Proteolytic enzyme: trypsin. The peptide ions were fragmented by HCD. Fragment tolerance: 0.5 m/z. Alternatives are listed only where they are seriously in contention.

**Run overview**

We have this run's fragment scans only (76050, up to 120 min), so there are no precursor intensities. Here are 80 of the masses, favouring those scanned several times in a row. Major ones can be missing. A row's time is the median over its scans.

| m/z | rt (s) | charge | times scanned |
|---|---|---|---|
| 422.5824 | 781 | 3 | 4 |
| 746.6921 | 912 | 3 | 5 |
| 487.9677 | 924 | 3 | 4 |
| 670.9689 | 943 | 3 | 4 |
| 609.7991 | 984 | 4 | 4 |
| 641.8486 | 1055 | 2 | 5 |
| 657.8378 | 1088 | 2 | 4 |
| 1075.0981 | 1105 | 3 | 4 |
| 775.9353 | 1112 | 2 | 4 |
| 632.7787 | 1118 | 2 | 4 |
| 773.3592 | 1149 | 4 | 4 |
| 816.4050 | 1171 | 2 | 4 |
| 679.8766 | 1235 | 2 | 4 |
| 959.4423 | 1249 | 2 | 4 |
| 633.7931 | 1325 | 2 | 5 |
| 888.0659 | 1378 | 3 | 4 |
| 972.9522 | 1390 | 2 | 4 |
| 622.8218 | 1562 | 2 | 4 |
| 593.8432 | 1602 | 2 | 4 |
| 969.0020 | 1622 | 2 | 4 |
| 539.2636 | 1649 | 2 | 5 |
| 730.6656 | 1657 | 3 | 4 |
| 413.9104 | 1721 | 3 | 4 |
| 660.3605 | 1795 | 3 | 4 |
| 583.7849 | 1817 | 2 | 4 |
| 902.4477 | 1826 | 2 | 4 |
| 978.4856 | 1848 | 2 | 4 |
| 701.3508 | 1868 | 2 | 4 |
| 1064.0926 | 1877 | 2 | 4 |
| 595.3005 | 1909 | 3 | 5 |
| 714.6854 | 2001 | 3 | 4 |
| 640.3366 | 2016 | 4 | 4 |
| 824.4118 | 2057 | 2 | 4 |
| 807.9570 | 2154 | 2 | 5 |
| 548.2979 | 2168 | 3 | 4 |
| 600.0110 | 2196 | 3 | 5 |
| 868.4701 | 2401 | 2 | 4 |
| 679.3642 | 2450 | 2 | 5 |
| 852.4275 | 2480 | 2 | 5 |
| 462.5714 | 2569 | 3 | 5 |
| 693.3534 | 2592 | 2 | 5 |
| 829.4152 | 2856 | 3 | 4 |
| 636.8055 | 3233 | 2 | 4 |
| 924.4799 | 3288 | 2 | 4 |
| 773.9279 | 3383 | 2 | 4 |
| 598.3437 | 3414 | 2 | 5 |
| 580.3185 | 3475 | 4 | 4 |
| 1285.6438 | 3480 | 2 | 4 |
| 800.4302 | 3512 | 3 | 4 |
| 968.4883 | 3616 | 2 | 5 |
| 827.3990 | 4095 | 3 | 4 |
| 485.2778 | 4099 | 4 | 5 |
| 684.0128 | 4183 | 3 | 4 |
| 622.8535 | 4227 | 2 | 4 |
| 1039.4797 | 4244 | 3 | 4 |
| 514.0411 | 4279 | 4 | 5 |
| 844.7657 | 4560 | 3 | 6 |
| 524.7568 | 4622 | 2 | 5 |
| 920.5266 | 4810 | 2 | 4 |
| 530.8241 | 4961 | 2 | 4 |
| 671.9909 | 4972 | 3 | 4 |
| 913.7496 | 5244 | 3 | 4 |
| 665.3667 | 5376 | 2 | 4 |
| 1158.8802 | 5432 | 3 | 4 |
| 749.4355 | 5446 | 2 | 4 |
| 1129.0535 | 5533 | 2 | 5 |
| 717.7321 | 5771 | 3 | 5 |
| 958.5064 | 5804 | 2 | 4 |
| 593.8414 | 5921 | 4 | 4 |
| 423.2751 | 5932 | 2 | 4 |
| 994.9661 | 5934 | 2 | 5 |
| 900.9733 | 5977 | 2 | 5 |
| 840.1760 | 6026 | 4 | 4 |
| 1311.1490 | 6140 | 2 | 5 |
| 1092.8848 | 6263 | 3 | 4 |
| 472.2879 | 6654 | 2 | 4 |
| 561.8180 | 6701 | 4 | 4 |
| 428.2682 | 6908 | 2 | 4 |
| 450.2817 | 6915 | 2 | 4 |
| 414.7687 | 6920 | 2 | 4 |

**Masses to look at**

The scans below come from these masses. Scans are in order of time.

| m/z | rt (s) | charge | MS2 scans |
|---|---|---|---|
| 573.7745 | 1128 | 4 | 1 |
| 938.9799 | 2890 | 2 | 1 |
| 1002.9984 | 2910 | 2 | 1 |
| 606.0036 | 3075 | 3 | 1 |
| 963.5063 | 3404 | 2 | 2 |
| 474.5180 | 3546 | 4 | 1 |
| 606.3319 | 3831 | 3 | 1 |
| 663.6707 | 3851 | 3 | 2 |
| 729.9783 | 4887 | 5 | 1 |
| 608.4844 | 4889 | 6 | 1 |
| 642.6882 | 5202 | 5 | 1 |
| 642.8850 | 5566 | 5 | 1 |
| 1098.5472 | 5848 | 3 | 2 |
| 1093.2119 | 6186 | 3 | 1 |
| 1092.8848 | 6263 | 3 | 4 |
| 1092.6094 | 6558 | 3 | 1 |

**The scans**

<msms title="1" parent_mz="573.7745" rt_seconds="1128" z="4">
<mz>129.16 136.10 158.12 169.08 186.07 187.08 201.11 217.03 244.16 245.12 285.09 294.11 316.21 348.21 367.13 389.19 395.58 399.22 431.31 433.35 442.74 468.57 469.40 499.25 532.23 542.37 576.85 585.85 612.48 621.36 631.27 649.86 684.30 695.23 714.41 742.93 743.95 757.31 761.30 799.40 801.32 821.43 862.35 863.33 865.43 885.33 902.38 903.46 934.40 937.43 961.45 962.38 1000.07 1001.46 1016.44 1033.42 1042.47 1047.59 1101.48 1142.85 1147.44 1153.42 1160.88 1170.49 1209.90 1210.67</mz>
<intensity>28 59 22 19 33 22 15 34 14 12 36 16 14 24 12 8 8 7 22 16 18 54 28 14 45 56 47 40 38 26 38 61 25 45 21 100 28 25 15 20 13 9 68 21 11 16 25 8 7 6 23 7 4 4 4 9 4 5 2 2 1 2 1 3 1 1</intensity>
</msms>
Peak assignments: 136.10 [immonium Y] | 285.09 [b2] | 294.11 [y2] | 348.21 [y5 2+] | 433.35 [y7 2+] | 468.57 [b8 2+] | 499.25 [b4] | 532.23 [y4] | 542.37 [b9 2+] | 576.85 [b10-H2O 2+] | 585.85 [b10 2+] | 612.48 [b11-H2O 2+] | 621.36 [b11 2+] | 649.86 [b12 2+] | 684.30 [b6] | 695.23 [y5] | 714.41 [b13 2+] | 742.93 [b14 2+] | 799.40 [b15 2+] | 821.43 [b7] | 865.43 [y7] | 1000.07 [b18 2+] | 1033.42 [y9-H2O] | 1170.49 [b10]
Possible sequences:
1) RQTLGQHDFSAGEGLYTHM(ox)K, almost certain, 99%

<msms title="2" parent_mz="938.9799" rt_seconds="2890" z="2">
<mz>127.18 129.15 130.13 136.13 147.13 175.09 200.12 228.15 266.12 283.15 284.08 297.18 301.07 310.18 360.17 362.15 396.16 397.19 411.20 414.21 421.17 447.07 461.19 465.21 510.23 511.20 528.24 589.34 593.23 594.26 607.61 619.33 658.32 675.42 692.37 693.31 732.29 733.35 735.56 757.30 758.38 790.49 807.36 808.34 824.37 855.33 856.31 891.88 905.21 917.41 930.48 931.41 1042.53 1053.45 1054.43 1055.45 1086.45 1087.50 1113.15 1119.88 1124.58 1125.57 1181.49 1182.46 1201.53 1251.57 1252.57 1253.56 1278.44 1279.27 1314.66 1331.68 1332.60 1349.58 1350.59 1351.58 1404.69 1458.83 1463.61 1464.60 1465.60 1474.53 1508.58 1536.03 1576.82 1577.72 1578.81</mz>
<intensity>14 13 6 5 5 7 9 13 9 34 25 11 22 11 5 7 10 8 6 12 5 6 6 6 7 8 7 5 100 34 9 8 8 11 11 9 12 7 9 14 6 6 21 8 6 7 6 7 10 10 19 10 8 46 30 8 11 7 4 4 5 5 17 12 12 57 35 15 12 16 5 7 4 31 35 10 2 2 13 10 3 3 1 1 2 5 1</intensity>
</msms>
Peak assignments: 136.13 [immonium Y] | 147.13 [y1] | 283.15 [b2-H2O] | 301.07 [b2] | 310.18 [y2] | 396.16 [b3-H2O] | 414.21 [b3] | 421.17 [y3-H2O] | 461.19 [b9 2+] | 510.23 [b4-H2O] | 511.20 [b4-NH3] | 528.24 [b4] | 593.23 [y5] | 594.26 [y5 isotope] | 675.42 [y13 2+] | 692.37 [y6] | 732.29 [y14 2+] | 807.36 [b8-NH3] | 808.34 [b8-NH3 isotope] | 824.37 [b8] | 855.33 [y7] | 1053.45 [y9] | 1054.43 [y9 isotope] | 1124.58 [y10] | 1181.49 [y11] | 1182.46 [y11 isotope] | 1252.57 [y12] | 1253.56 [y12 isotope] | 1331.68 [y13-H2O] | 1349.58 [y13] | 1463.61 [y14] | 1464.60 [y14 isotope] | 1576.82 [y15]
Possible sequences:
1) EK(carb)INPAGAPTYVPGEYK, highly likely, 90%

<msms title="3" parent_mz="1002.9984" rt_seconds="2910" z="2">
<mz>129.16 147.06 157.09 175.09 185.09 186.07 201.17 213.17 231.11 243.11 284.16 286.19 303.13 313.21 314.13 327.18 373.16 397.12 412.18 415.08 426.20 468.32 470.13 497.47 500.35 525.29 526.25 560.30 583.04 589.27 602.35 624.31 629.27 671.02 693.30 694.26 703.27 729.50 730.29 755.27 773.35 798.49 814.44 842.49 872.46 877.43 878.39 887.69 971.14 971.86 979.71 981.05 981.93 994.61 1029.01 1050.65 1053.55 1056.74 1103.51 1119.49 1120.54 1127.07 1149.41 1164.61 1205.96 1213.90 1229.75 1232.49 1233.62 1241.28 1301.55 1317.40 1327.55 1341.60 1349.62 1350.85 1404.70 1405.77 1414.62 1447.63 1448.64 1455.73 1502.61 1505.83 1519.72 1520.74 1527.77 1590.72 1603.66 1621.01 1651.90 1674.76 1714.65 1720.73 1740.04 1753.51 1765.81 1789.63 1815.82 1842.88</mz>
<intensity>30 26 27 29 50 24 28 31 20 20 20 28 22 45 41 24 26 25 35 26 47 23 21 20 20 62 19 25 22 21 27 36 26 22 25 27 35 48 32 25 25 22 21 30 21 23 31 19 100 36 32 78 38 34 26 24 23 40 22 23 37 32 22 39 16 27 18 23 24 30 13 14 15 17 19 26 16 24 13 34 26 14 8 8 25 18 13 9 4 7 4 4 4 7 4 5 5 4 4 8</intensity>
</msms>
Peak assignments: 129.16 [y1-H2O] | 147.06 [y1] | 157.09 [a2] | 185.09 [b2] | 286.19 [b3] | 303.13 [y2] | 397.12 [b4-H2O] | 415.08 [b4] | 468.32 [b5-H2O] | 560.30 [y9 2+] | 693.30 [y5] | 703.27 [y12 2+] | 755.27 [b8-H2O] | 773.35 [b8] | 877.43 [y7] | 1119.49 [y9] | 1232.49 [y10] | 1404.70 [y12] | 1519.72 [y13] | 1520.74 [y13 isotope] | 1527.77 [a15] | 1590.72 [y14] | 1674.76 [a16]
Possible sequences:
1) ALTEAN(deam)GDIELAIENM(ox)RK, highly likely, 90%

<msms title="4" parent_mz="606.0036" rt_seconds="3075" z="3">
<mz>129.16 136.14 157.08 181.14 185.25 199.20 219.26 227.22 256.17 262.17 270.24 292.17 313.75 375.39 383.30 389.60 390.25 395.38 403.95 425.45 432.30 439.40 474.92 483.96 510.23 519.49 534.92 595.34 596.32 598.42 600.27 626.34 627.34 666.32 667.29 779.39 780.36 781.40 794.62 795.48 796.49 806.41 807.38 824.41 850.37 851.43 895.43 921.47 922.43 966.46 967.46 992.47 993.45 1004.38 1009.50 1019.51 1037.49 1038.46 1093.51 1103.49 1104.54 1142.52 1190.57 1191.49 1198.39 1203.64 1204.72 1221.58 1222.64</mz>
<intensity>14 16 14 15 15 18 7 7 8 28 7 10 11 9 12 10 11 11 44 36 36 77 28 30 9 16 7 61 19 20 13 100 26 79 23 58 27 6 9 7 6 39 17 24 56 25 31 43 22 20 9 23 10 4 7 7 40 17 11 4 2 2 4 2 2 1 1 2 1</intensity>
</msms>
Peak assignments: 129.16 [a1 or y1-H2O] | 262.17 [y2] | 270.24 [b2] | 313.75 [b5 2+] | 383.30 [b3] | 390.25 [y7 2+] | 425.45 [y8 2+] | 432.30 [y4] | 439.40 [b8-H2O 2+] | 474.92 [b9-H2O 2+] | 483.96 [b9 2+] | 510.23 [b10-H2O 2+] | 519.49 [b10 2+] | 595.34 [y5] | 596.32 [y5 isotope] | 600.27 [parent-H2O 3+] | 626.34 [b5] | 627.34 [b5 isotope] | 666.32 [y6] | 667.29 [y6 isotope] | 779.39 [y7] | 780.36 [y7 isotope] | 806.41 [b7-H2O] | 824.41 [b7] | 850.37 [y8] | 851.43 [y8 isotope] | 895.43 [b8] | 921.47 [y9] | 922.43 [y9 isotope] | 966.46 [b9] | 967.46 [b9 isotope] | 992.47 [y10] | 993.45 [y10 isotope] | 1009.50 [a10] | 1019.51 [b10-H2O] | 1037.49 [b10] | 1038.46 [b10 isotope] | 1093.51 [y11] | 1190.57 [y12] | 1191.49 [y12 isotope] | 1203.64 [b12-H2O] | 1221.58 [b12] | 1222.64 [b12 isotope]
Possible sequences:
1) RIINEPTAAALAYGLDK, about even, 50%
2) RIINEPTAAAIAYGLDK, about even, 50%
The sequence fits with Ile and with Leu.

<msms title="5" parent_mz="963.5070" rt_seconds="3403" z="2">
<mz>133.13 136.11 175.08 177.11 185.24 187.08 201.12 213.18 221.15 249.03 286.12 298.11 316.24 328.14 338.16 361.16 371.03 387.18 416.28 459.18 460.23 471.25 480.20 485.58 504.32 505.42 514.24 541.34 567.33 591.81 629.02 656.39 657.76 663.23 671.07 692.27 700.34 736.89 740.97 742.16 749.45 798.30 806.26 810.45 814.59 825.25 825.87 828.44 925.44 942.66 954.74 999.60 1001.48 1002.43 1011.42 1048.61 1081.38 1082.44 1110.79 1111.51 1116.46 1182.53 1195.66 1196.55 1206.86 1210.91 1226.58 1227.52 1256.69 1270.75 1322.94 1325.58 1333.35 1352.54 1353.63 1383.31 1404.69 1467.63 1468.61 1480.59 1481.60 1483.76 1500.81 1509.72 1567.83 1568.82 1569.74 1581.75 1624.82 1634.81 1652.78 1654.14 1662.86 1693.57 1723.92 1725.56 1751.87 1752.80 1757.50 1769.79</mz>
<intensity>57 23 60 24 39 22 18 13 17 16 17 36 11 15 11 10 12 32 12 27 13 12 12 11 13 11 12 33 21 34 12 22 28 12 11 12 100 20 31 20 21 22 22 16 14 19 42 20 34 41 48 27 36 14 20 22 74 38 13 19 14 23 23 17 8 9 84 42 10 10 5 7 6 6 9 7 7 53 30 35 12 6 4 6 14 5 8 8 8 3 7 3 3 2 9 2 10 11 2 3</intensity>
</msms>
Peak assignments: 175.08 [y1] | 185.24 [b2] | 298.11 [b3] | 328.14 [y3-NH3] | 416.28 [y4] | 700.34 [y7] | 749.45 [y13 2+] | 810.45 [b7] | 925.44 [b8] | 954.74 [parent-H2O 2+] | 1001.48 [y9] | 1002.43 [y9 isotope] | 1111.51 [b9] | 1116.46 [y10] | 1226.58 [b10] | 1227.52 [b10 isotope] | 1325.58 [b11] | 1581.75 [b14] | 1624.82 [a15] | 1634.81 [b15-H2O] | 1652.78 [b15] | 1723.92 [y15-H2O or a16] | 1751.87 [b16] | 1752.80 [b16 isotope]
Possible sequences:
1) LALMPQRDWDVNAAAVR, almost certain, 99%

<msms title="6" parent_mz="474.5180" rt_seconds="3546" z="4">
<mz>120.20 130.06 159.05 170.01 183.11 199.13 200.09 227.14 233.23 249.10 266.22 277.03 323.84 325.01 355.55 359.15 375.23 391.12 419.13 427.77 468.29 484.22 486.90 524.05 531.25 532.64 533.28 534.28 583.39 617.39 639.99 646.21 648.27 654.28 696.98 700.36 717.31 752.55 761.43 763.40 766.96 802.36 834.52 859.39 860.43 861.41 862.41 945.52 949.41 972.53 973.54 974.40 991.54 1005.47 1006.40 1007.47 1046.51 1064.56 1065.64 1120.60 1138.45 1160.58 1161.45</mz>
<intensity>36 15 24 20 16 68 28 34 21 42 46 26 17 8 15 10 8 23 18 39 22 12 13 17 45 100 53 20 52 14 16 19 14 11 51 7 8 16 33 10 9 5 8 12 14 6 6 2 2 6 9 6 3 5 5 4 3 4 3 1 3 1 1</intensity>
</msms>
Peak assignments: 120.20 [immonium F] | 199.13 [a2] | 227.14 [b2] | 266.22 [y4 2+] | 323.84 [y5 2+] | 355.55 [y9 3+] | 359.15 [y6 2+] | 427.77 [y7 2+] | 484.22 [y8 2+] | 531.25 [y4] | 532.64 [y9 2+] | 583.39 [y10 2+] | 617.39 [b5] | 639.99 [y11 2+] | 646.21 [y5] | 696.98 [y12 2+] | 700.36 [y6-NH3] | 717.31 [y6] | 752.55 [y13-H2O 2+] | 761.43 [y13 2+] | 1046.51 [y9-H2O] | 1064.56 [y9] | 1065.64 [y9 isotope] | 1160.58 [b10-H2O]
Possible sequences:
1) ILFENLTPLHAN(deam)SRLR, highly likely, 90%

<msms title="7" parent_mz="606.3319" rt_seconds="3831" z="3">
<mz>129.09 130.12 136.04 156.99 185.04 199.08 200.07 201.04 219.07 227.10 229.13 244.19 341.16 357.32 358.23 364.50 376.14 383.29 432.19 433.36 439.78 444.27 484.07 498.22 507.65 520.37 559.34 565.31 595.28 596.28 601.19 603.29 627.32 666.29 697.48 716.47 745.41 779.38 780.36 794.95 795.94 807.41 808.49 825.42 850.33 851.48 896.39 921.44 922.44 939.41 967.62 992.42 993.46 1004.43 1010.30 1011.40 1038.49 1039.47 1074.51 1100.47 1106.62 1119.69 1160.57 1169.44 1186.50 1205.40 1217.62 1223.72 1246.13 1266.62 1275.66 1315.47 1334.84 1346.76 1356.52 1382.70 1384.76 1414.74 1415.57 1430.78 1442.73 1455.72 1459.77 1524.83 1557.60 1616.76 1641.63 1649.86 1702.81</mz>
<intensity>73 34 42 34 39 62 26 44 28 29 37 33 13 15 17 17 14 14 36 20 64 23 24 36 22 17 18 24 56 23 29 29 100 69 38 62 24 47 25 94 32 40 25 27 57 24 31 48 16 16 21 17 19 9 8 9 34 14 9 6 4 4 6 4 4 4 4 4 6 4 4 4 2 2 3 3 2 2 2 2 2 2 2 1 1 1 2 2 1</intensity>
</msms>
Peak assignments: 129.09 [a1 or y1-H2O] | 136.04 [immonium Y] | 358.23 [y3-NH3] | 383.29 [b3] | 432.19 [y4] | 439.78 [b8-H2O 2+] | 484.07 [b9 2+] | 498.22 [b4] | 595.28 [y5] | 596.28 [y5 isotope] | 603.29 [b12-NH3 2+ or b12-H2O 2+] | 627.32 [b5] | 666.29 [y6] | 779.38 [y7] | 780.36 [y7 isotope] | 807.41 [b7-H2O] | 808.49 [b7-H2O isotope] | 825.42 [b7] | 850.33 [y8] | 851.48 [y8 isotope] | 896.39 [b8] | 921.44 [y9] | 922.44 [y9 isotope] | 967.62 [b9] | 992.42 [y10] | 1038.49 [b10] | 1039.47 [b10 isotope] | 1442.73 [b14]
Possible sequences:
1) RIIN(deam)EPTAAALAYGLDK, about even, 50%
2) RIIN(deam)EPTAAAIAYGLDK, about even, 50%
The sequence fits with Ile and with Leu.

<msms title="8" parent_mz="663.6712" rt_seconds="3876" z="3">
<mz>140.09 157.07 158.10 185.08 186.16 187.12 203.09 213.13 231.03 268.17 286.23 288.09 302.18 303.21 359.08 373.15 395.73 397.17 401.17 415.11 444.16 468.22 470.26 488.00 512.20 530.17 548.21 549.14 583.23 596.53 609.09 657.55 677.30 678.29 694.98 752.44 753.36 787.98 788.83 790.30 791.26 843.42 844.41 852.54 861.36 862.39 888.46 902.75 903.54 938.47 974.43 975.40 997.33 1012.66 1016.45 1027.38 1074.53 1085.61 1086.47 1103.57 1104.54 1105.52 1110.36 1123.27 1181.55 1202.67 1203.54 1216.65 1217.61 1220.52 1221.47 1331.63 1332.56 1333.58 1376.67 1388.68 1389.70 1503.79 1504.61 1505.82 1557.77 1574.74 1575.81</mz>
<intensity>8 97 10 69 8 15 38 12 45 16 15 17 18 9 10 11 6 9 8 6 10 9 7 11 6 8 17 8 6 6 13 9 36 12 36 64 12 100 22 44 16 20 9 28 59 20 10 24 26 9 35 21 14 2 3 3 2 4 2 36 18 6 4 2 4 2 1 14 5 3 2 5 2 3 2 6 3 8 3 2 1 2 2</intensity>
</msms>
Against scan 3, this peptide measures about 15.99 Da lighter. Recurring here: that scan's b2 and b4. Moved by the same mass: that scan's y5 to 677.30, y7 to 861.36, y9 to 1103.57, y10 to 1216.65, y12 to 1388.68.
Peak assignments: 157.07 [a2] | 185.08 [b2] | 268.17 [b3-H2O] | 395.73 [y6 2+] | 397.17 [b4-H2O] | 415.11 [b4] | 444.16 [b9 2+] | 468.22 [b5-H2O] | 488.00 [y8 2+] | 530.17 [y4-H2O] | 548.21 [y4] | 549.14 [y4 isotope] | 583.23 [b6-H2O] | 609.09 [y10 2+] | 677.30 [y5] | 678.29 [y5 isotope] | 694.98 [y12 2+] | 752.44 [y13 2+] | 787.98 [y14 2+] | 790.30 [y6] | 791.26 [y6 isotope] | 843.42 [y7-H2O or y15-H2O 2+] | 852.54 [y15 2+] | 861.36 [y7] | 862.39 [y7 isotope] | 902.75 [y16 2+] | 974.43 [y8] | 975.40 [y8 isotope] | 997.33 [b10-H2O] | 1103.57 [y9] | 1104.54 [y9 isotope] | 1181.55 [b12-H2O] | 1216.65 [y10] | 1217.61 [y10 isotope] | 1331.63 [y11] | 1332.56 [y11 isotope] | 1388.68 [y12] | 1389.70 [y12 isotope] | 1503.79 [y13] | 1504.61 [y13 isotope] | 1574.74 [y14] | 1575.81 [y14 isotope]
Possible sequences:
1) ALTEAN(deam)GDIELAIENMRK, highly likely, 90%

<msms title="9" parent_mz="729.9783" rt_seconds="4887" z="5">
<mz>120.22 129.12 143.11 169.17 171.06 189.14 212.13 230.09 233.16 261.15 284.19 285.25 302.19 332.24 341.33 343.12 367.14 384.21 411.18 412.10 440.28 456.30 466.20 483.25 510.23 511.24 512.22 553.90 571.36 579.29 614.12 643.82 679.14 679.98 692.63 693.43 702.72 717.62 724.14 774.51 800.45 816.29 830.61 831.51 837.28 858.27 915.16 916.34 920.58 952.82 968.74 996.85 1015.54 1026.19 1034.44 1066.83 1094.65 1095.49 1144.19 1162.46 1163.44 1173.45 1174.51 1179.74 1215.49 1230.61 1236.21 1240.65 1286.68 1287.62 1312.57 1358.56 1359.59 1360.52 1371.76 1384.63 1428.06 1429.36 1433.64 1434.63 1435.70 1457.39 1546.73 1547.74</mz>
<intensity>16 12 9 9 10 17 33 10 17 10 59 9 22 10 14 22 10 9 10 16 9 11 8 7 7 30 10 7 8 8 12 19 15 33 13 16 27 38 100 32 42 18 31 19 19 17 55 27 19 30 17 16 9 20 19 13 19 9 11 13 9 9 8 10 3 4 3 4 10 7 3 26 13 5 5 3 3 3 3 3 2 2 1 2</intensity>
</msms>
Peak assignments: 120.22 [immonium F] | 129.12 [y1-H2O] | 171.06 [b2-H2O or y3 2+] | 189.14 [b2] | 284.19 [y2] | 302.19 [b3] | 341.33 [y3] | 440.28 [y4] | 571.36 [y5] | 679.98 [y12 2+] | 858.27 [y23 3+] | 915.16 [y25 3+] | 952.82 [y26 3+] | 968.74 [y17 2+] | 1015.54 [y9] | 1026.19 [y18 2+ or b28 3+] | 1034.44 [y28 3+] | 1066.83 [y29 3+] | 1094.65 [y19 2+] | 1144.19 [y20 2+] | 1162.46 [y10] | 1163.44 [y10 isotope] | 1179.74 [y21 2+] | 1236.21 [y22 2+] | 1286.68 [y23 2+] | 1358.56 [y12] | 1371.76 [y25 2+] | 1428.06 [y26 2+]
Possible sequences:
1) STIFPNMIGLTIAVHN(deam)GRQHVPVFVTDEMVGHK, highly likely, 85%
2) STIFPNMIGLTIAVHNGRQ(deam)HVPVFVTDEMVGHK, less likely, 5%
The peaks do not settle the modification site.

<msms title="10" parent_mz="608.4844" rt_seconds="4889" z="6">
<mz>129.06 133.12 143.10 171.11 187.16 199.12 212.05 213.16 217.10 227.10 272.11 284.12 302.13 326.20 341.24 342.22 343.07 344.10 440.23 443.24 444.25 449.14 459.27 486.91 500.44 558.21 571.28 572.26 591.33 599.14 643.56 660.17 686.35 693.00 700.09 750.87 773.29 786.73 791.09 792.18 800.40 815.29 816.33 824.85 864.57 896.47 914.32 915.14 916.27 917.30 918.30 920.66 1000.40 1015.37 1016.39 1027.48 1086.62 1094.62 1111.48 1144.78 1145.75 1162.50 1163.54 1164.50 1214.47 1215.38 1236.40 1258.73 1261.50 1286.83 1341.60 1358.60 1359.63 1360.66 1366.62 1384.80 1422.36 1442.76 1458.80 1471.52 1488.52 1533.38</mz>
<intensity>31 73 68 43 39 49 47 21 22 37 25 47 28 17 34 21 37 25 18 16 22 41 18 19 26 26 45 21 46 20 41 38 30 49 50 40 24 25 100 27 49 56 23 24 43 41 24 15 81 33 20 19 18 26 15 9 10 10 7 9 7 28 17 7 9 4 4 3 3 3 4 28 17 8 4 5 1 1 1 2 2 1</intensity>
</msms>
Same neutral mass as scan 9, at another charge and at about the same time. The peaks in common include scan 9's y4, y5, y9, y10, y12, y19 2+, y22 2+ and y23 2+.
Peak assignments: 129.06 [y1-H2O] | 171.11 [y3 2+ or b2-H2O] | 284.12 [y2] | 302.13 [b3] | 341.24 [y3] | 440.23 [y4] | 449.14 [b4] | 571.28 [y5] | 572.26 [y5 isotope] | 660.17 [b6] | 700.09 [y6] | 773.29 [b7-H2O] | 786.73 [y21 3+] | 791.09 [b7] | 792.18 [b7 isotope] | 815.29 [y7] | 816.33 [y7 isotope] | 916.27 [y8] | 917.30 [y8 isotope] | 1015.37 [y9] | 1016.39 [y9 isotope] | 1094.62 [y19 2+] | 1144.78 [b21 2+] | 1162.50 [y10] | 1163.54 [y10 isotope] | 1236.40 [y22 2+] | 1261.50 [y11] | 1286.83 [y23 2+] | 1358.60 [y12] | 1458.80 [b14]
Possible sequences:
1) STIFPNMIGLTIAVHN(deam)GRQHVPVFVTDEMVGHK, about even, 60%
2) STIFPNMIGLTIAVHNGR(cit)QHVPVFVTDEMVGHK, less likely, 10%
3) STIFPNMIGLTIAVHNGRQ(deam)HVPVFVTDEMVGHK, less likely, 5%
The peaks do not settle the modification site.

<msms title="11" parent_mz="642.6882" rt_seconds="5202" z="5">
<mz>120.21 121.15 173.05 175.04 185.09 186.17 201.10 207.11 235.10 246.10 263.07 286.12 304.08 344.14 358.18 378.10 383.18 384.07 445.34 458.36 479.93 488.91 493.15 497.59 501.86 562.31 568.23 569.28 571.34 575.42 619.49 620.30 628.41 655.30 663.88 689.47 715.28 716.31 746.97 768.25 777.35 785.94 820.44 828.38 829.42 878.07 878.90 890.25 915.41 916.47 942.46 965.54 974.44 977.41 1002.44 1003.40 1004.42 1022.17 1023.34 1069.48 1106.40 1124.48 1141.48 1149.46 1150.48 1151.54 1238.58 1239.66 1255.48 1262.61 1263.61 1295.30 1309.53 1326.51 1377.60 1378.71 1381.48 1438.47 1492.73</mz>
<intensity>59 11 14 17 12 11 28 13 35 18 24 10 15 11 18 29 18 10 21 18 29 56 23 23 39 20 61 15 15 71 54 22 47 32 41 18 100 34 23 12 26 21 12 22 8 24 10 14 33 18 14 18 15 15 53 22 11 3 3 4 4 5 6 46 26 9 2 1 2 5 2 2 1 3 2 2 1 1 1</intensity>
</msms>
Peak assignments: 120.21 [immonium F] | 175.04 [y1] | 207.11 [b3 2+] | 246.10 [y2] | 304.08 [b5 2+] | 358.18 [y6 2+] | 383.18 [y3] | 458.36 [y8 2+] | 493.15 [y4-H2O] | 497.59 [b9 2+] | 501.86 [y9 2+] | 568.23 [y5] | 569.28 [y5 isotope] | 571.34 [b10 2+] | 575.42 [y10 2+] | 628.41 [b11 2+] | 663.88 [b12 2+] | 689.47 [y12 2+] | 715.28 [y6] | 716.31 [y6 isotope] | 746.97 [y13 2+] | 768.25 [y20 3+] | 785.94 [b14 2+] | 820.44 [y14 2+] | 828.38 [y7] | 829.42 [y7 isotope] | 878.07 [y15 2+] | 890.25 [b8-NH3] | 915.41 [y8] | 916.47 [y8 isotope] | 942.46 [y16 2+] | 965.54 [b17-H2O 2+] | 974.44 [b17 2+] | 1002.44 [y9] | 1003.40 [y9 isotope] | 1124.48 [b10-NH3] | 1141.48 [b10] | 1149.46 [y10] | 1150.48 [y10 isotope] | 1238.58 [b11-NH3] | 1239.66 [b11-NH3 isotope] | 1255.48 [b11] | 1262.61 [y11] | 1263.61 [y11 isotope] | 1326.51 [b12] | 1377.60 [y12] | 1492.73 [y13]
Possible sequences:
1) QFHHGDGQSFNAEDFDDIFSSIFGQHAR, almost certain, 99%

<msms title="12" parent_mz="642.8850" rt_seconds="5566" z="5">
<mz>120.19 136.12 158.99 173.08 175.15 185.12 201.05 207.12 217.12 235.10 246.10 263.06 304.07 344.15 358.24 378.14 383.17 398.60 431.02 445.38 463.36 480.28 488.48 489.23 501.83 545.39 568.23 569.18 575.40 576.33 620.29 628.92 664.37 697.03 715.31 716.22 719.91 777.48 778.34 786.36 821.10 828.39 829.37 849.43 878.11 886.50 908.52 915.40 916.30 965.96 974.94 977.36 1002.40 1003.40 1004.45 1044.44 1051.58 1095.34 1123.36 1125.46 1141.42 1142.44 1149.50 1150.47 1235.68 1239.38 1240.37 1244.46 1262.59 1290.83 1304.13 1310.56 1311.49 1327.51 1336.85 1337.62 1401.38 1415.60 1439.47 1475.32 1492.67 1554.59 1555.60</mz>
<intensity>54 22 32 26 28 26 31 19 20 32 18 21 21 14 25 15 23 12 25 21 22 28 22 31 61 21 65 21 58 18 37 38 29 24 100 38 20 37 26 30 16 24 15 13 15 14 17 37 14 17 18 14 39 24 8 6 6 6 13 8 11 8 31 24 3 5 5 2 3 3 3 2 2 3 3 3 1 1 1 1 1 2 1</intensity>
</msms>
Compared with scan 11, this peptide measures about 0.98 Da heavier. Recurring here: scan 11's y8, y9, y9 2+, y10, y10 2+, y11, y13 and y15 2+.
Peak assignments: 120.19 [immonium F] | 175.15 [y1] | 207.12 [b3 2+] | 246.10 [y2] | 304.07 [b5 2+] | 358.24 [y6 2+] | 383.17 [y3] | 501.83 [y9 2+] | 568.23 [y5] | 569.18 [y5 isotope] | 575.40 [y10 2+] | 628.92 [b11 2+ or y16 3+] | 664.37 [b12 2+] | 715.31 [y6] | 716.22 [y6 isotope] | 777.48 [b14-H2O 2+] | 786.36 [b14 2+] | 828.39 [y7] | 829.37 [y7 isotope] | 878.11 [y15 2+] | 908.52 [b16-H2O 2+] | 915.40 [y8] | 916.30 [y8 isotope] | 965.96 [b17-H2O 2+] | 974.94 [b17 2+] | 977.36 [b9-H2O] | 1002.40 [y9] | 1003.40 [y9 isotope] | 1125.46 [b10-NH3] | 1149.50 [y10] | 1150.47 [y10 isotope] | 1262.59 [y11] | 1327.51 [b12] | 1492.67 [y13] | 1554.59 [b14-NH3] | 1555.60 [b14-NH3 isotope]
Possible sequences:
1) QFHHGDGQ(deam)SFNAEDFDDIFSSIFGQHAR, about even, 55%
2) QFHHGDGQSFN(deam)AEDFDDIFSSIFGQHAR, less likely, 30%
The peaks do not settle the modification site.

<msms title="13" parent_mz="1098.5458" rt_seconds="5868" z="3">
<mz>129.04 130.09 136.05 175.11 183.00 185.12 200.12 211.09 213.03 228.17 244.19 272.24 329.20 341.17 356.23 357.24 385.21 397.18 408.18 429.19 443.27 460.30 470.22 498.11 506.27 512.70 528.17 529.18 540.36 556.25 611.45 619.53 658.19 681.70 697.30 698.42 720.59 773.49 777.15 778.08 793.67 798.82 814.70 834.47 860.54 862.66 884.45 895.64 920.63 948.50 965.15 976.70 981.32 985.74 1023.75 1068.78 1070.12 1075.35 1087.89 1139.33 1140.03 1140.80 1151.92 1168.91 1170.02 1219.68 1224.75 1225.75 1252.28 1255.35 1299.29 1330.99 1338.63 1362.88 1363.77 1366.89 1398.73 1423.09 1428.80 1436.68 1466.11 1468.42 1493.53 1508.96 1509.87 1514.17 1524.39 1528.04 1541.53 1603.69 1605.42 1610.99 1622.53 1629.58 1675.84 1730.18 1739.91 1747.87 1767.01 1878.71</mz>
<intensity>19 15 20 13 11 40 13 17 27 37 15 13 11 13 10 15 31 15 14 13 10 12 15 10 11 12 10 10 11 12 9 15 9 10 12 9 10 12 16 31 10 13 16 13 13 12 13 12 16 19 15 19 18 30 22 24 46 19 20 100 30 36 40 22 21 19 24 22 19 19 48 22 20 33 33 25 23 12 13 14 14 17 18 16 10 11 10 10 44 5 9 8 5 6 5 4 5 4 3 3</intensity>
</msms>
Peak assignments: 175.11 [y1] | 185.12 [a2] | 213.03 [b2] | 272.24 [y2] | 357.24 [a4] | 385.21 [b4] | 498.11 [b5] | 506.27 [y4] | 619.53 [y5] | 697.30 [b7] | 948.50 [y8] | 981.32 [y18 2+] | 1151.92 [y21 2+] | 1299.29 [y23 2+] | 1338.63 [b25 2+] | 1362.88 [y24 2+] | 1398.73 [y25 2+] | 1541.53 [y28 2+]
Possible sequences:
1) IVGDLAQFM(ox)VQN(deam)GLSRAEAEAQAEELSFPR, more likely than not, 75%
2) IVGDLAQFM(ox)VQ(deam)NGLSRAEAEAQAEELSFPR, less likely, 5%
3) IVGDLAQFM(ox)VQNGLSRAEAEAQ(deam)AEELSFPR, less likely, 5%
The peaks do not settle the modification site.

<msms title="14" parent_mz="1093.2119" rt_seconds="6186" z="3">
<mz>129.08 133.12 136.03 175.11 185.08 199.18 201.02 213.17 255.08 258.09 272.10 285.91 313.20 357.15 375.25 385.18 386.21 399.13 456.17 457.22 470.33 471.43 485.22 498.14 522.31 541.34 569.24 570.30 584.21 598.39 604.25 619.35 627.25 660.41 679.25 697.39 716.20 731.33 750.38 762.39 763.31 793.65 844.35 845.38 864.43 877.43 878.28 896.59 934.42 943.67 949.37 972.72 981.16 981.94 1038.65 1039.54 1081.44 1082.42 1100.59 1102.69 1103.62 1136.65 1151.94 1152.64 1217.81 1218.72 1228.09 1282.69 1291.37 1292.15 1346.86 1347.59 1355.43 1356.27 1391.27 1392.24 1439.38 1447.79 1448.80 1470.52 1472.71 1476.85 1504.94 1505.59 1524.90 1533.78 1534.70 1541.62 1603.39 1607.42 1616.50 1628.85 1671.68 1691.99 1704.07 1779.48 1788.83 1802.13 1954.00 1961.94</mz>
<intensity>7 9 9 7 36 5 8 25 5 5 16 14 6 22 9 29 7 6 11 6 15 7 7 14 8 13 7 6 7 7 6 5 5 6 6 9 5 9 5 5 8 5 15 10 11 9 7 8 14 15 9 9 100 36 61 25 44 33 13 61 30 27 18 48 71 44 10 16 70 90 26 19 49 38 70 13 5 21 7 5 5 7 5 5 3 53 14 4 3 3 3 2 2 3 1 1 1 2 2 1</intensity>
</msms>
Peak assignments: 175.11 [y1] | 185.08 [a2] | 213.17 [b2] | 255.08 [y2-NH3] | 272.10 [y2] | 357.15 [a4] | 385.18 [b4] | 386.21 [b4 isotope] | 470.33 [a5] | 498.14 [b5] | 541.34 [a6] | 569.24 [b6] | 619.35 [y5] | 697.39 [b7] | 731.33 [y6-NH3] | 844.35 [b8] | 845.38 [b8 isotope] | 877.43 [y7] | 943.67 [y17-H2O 2+] | 981.16 [y18 2+] | 1038.65 [y19 2+] | 1102.69 [y20 2+] | 1151.94 [y21 2+] | 1217.81 [y22 2+] | 1291.37 [y23 2+] | 1347.59 [y12] | 1355.43 [y24 2+] | 1476.85 [y13] | 1504.94 [y27 2+]
Possible sequences:
1) IVGDLAQFMVQN(deam)GLSRAEAEAQAEELSFPR, highly likely, 85%

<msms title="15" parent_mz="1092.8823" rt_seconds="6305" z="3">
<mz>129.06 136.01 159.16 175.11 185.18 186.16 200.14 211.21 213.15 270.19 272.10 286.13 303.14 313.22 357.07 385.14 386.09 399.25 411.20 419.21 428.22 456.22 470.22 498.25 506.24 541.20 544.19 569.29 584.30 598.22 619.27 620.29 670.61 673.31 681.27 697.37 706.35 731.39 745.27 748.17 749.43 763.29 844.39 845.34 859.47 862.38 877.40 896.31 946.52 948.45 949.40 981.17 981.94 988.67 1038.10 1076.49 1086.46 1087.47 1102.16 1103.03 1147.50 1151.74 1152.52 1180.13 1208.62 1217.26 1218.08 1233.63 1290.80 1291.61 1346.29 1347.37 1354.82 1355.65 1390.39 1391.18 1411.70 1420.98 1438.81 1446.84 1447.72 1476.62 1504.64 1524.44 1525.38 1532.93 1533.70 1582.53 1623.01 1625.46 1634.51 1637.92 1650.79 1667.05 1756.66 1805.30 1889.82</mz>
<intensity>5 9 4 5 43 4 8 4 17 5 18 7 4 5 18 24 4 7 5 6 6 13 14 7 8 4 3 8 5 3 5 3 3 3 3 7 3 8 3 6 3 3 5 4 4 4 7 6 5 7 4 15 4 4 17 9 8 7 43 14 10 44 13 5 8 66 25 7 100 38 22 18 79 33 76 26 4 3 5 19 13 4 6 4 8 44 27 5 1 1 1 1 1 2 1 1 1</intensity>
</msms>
Against scan 14, this peptide measures about 0.99 Da lighter. Shared peaks include scan 14's b8, y1, y2, y5, y7, y13, y18 2+ and y21 2+.
Peak assignments: 175.11 [y1] | 185.18 [a2] | 213.15 [b2] | 270.19 [b3] | 272.10 [y2] | 357.07 [a4] | 385.14 [b4] | 386.09 [b4 isotope] | 419.21 [y3] | 470.22 [a5] | 498.25 [b5] | 506.24 [y4] | 569.29 [b6] | 619.27 [y5] | 697.37 [b7] | 731.39 [y6-NH3] | 748.17 [y6] | 844.39 [b8] | 859.47 [y7-H2O] | 877.40 [y7] | 948.45 [y8] | 949.40 [y8 isotope] | 981.17 [y18 2+] | 1038.10 [y19 2+] | 1076.49 [y9] | 1102.16 [y20 2+] | 1147.50 [y10] | 1151.74 [y21 2+] | 1217.26 [y22 2+] | 1290.80 [y23 2+] | 1354.82 [y24 2+] | 1390.39 [y25 2+] | 1446.84 [y26 2+] | 1476.62 [y13] | 1532.93 [y28 2+] | 1582.53 [y29 2+]
Possible sequences:
1) IVGDLAQFMVQNGLSRAEAEAQAEELSFPR, almost certain, 99%

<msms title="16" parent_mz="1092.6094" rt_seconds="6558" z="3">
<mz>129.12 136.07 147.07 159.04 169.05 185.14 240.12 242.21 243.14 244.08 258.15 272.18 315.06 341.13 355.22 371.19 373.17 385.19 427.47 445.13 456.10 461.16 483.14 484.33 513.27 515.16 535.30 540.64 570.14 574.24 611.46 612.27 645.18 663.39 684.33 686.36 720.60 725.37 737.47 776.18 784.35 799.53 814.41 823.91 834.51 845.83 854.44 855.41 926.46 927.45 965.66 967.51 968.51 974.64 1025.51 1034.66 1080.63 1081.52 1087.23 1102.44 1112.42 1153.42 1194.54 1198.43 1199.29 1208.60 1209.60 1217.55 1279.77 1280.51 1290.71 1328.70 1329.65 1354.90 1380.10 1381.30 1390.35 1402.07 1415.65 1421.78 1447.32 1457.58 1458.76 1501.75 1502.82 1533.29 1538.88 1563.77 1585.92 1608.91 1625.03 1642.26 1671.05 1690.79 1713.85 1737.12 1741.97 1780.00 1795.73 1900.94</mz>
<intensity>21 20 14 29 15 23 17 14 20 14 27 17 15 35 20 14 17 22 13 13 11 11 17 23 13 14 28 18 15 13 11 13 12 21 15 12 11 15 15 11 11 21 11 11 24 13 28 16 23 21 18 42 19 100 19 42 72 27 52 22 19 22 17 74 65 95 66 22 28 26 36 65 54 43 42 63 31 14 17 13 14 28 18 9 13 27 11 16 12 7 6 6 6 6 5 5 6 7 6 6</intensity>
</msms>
Peak assignments: 136.07 [b2 2+] | 147.07 [y1] | 159.04 [immonium W] | 242.21 [a2] | 258.15 [y2-NH3] | 371.19 [y3-NH3] | 484.33 [b8 2+] | 513.27 [b4] | 535.30 [y4] | 612.27 [b5] | 663.39 [y5] | 725.37 [b6] | 845.83 [b14 2+] | 854.44 [b7] | 855.41 [b7 isotope] | 965.66 [b16-H2O 2+] | 967.51 [b8] | 968.51 [b8 isotope] | 974.64 [b16 2+] | 1025.51 [y17-H2O 2+] | 1034.66 [y17 2+] | 1080.63 [b9 or b18 2+] | 1194.54 [b20 2+] | 1208.60 [b10] | 1209.60 [b10 isotope] | 1328.70 [y11] | 1329.65 [y11 isotope] | 1501.75 [b25 2+] | 1585.92 [y13] | 1690.79 [b14] | 1713.85 [y14]
Possible sequences:
1) RLNEVIELLQPAWQKEPDLNLLQFLQK, almost certain, 99%

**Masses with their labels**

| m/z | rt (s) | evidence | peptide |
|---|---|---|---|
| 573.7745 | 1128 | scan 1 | RQTLGQHDFSAGEGLYTHM(ox)K |
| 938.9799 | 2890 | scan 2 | EK(carb)INPAGAPTYVPGEYK |
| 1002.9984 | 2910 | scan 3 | ALTEAN(deam)GDIELAIENM(ox)RK |
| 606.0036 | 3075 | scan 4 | RIINEPTAAALAYGLDK (I or L uncertain) |
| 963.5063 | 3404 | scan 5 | LALMPQRDWDVNAAAVR |
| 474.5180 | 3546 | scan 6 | ILFENLTPLHAN(deam)SRLR |
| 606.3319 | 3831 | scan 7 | RIIN(deam)EPTAAALAYGLDK (I or L uncertain) |
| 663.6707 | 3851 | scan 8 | ALTEAN(deam)GDIELAIENMRK |
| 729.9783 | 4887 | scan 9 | STIFPNMIGLTIAVHN(deam)GRQHVPVFVTDEMVGHK (site uncertain) |
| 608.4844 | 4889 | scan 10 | STIFPNMIGLTIAVHN(deam)GRQHVPVFVTDEMVGHK (uncertain) |
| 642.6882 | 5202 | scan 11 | QFHHGDGQSFNAEDFDDIFSSIFGQHAR |
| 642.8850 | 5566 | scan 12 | QFHHGDGQ(deam)SFNAEDFDDIFSSIFGQHAR (site uncertain) |
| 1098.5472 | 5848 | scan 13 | IVGDLAQFM(ox)VQN(deam)GLSRAEAEAQAEELSFPR (site uncertain) |
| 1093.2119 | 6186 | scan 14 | IVGDLAQFMVQN(deam)GLSRAEAEAQAEELSFPR |
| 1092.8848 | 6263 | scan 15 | IVGDLAQFMVQNGLSRAEAEAQAEELSFPR |
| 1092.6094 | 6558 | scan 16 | RLNEVIELLQPAWQKEPDLNLLQFLQK |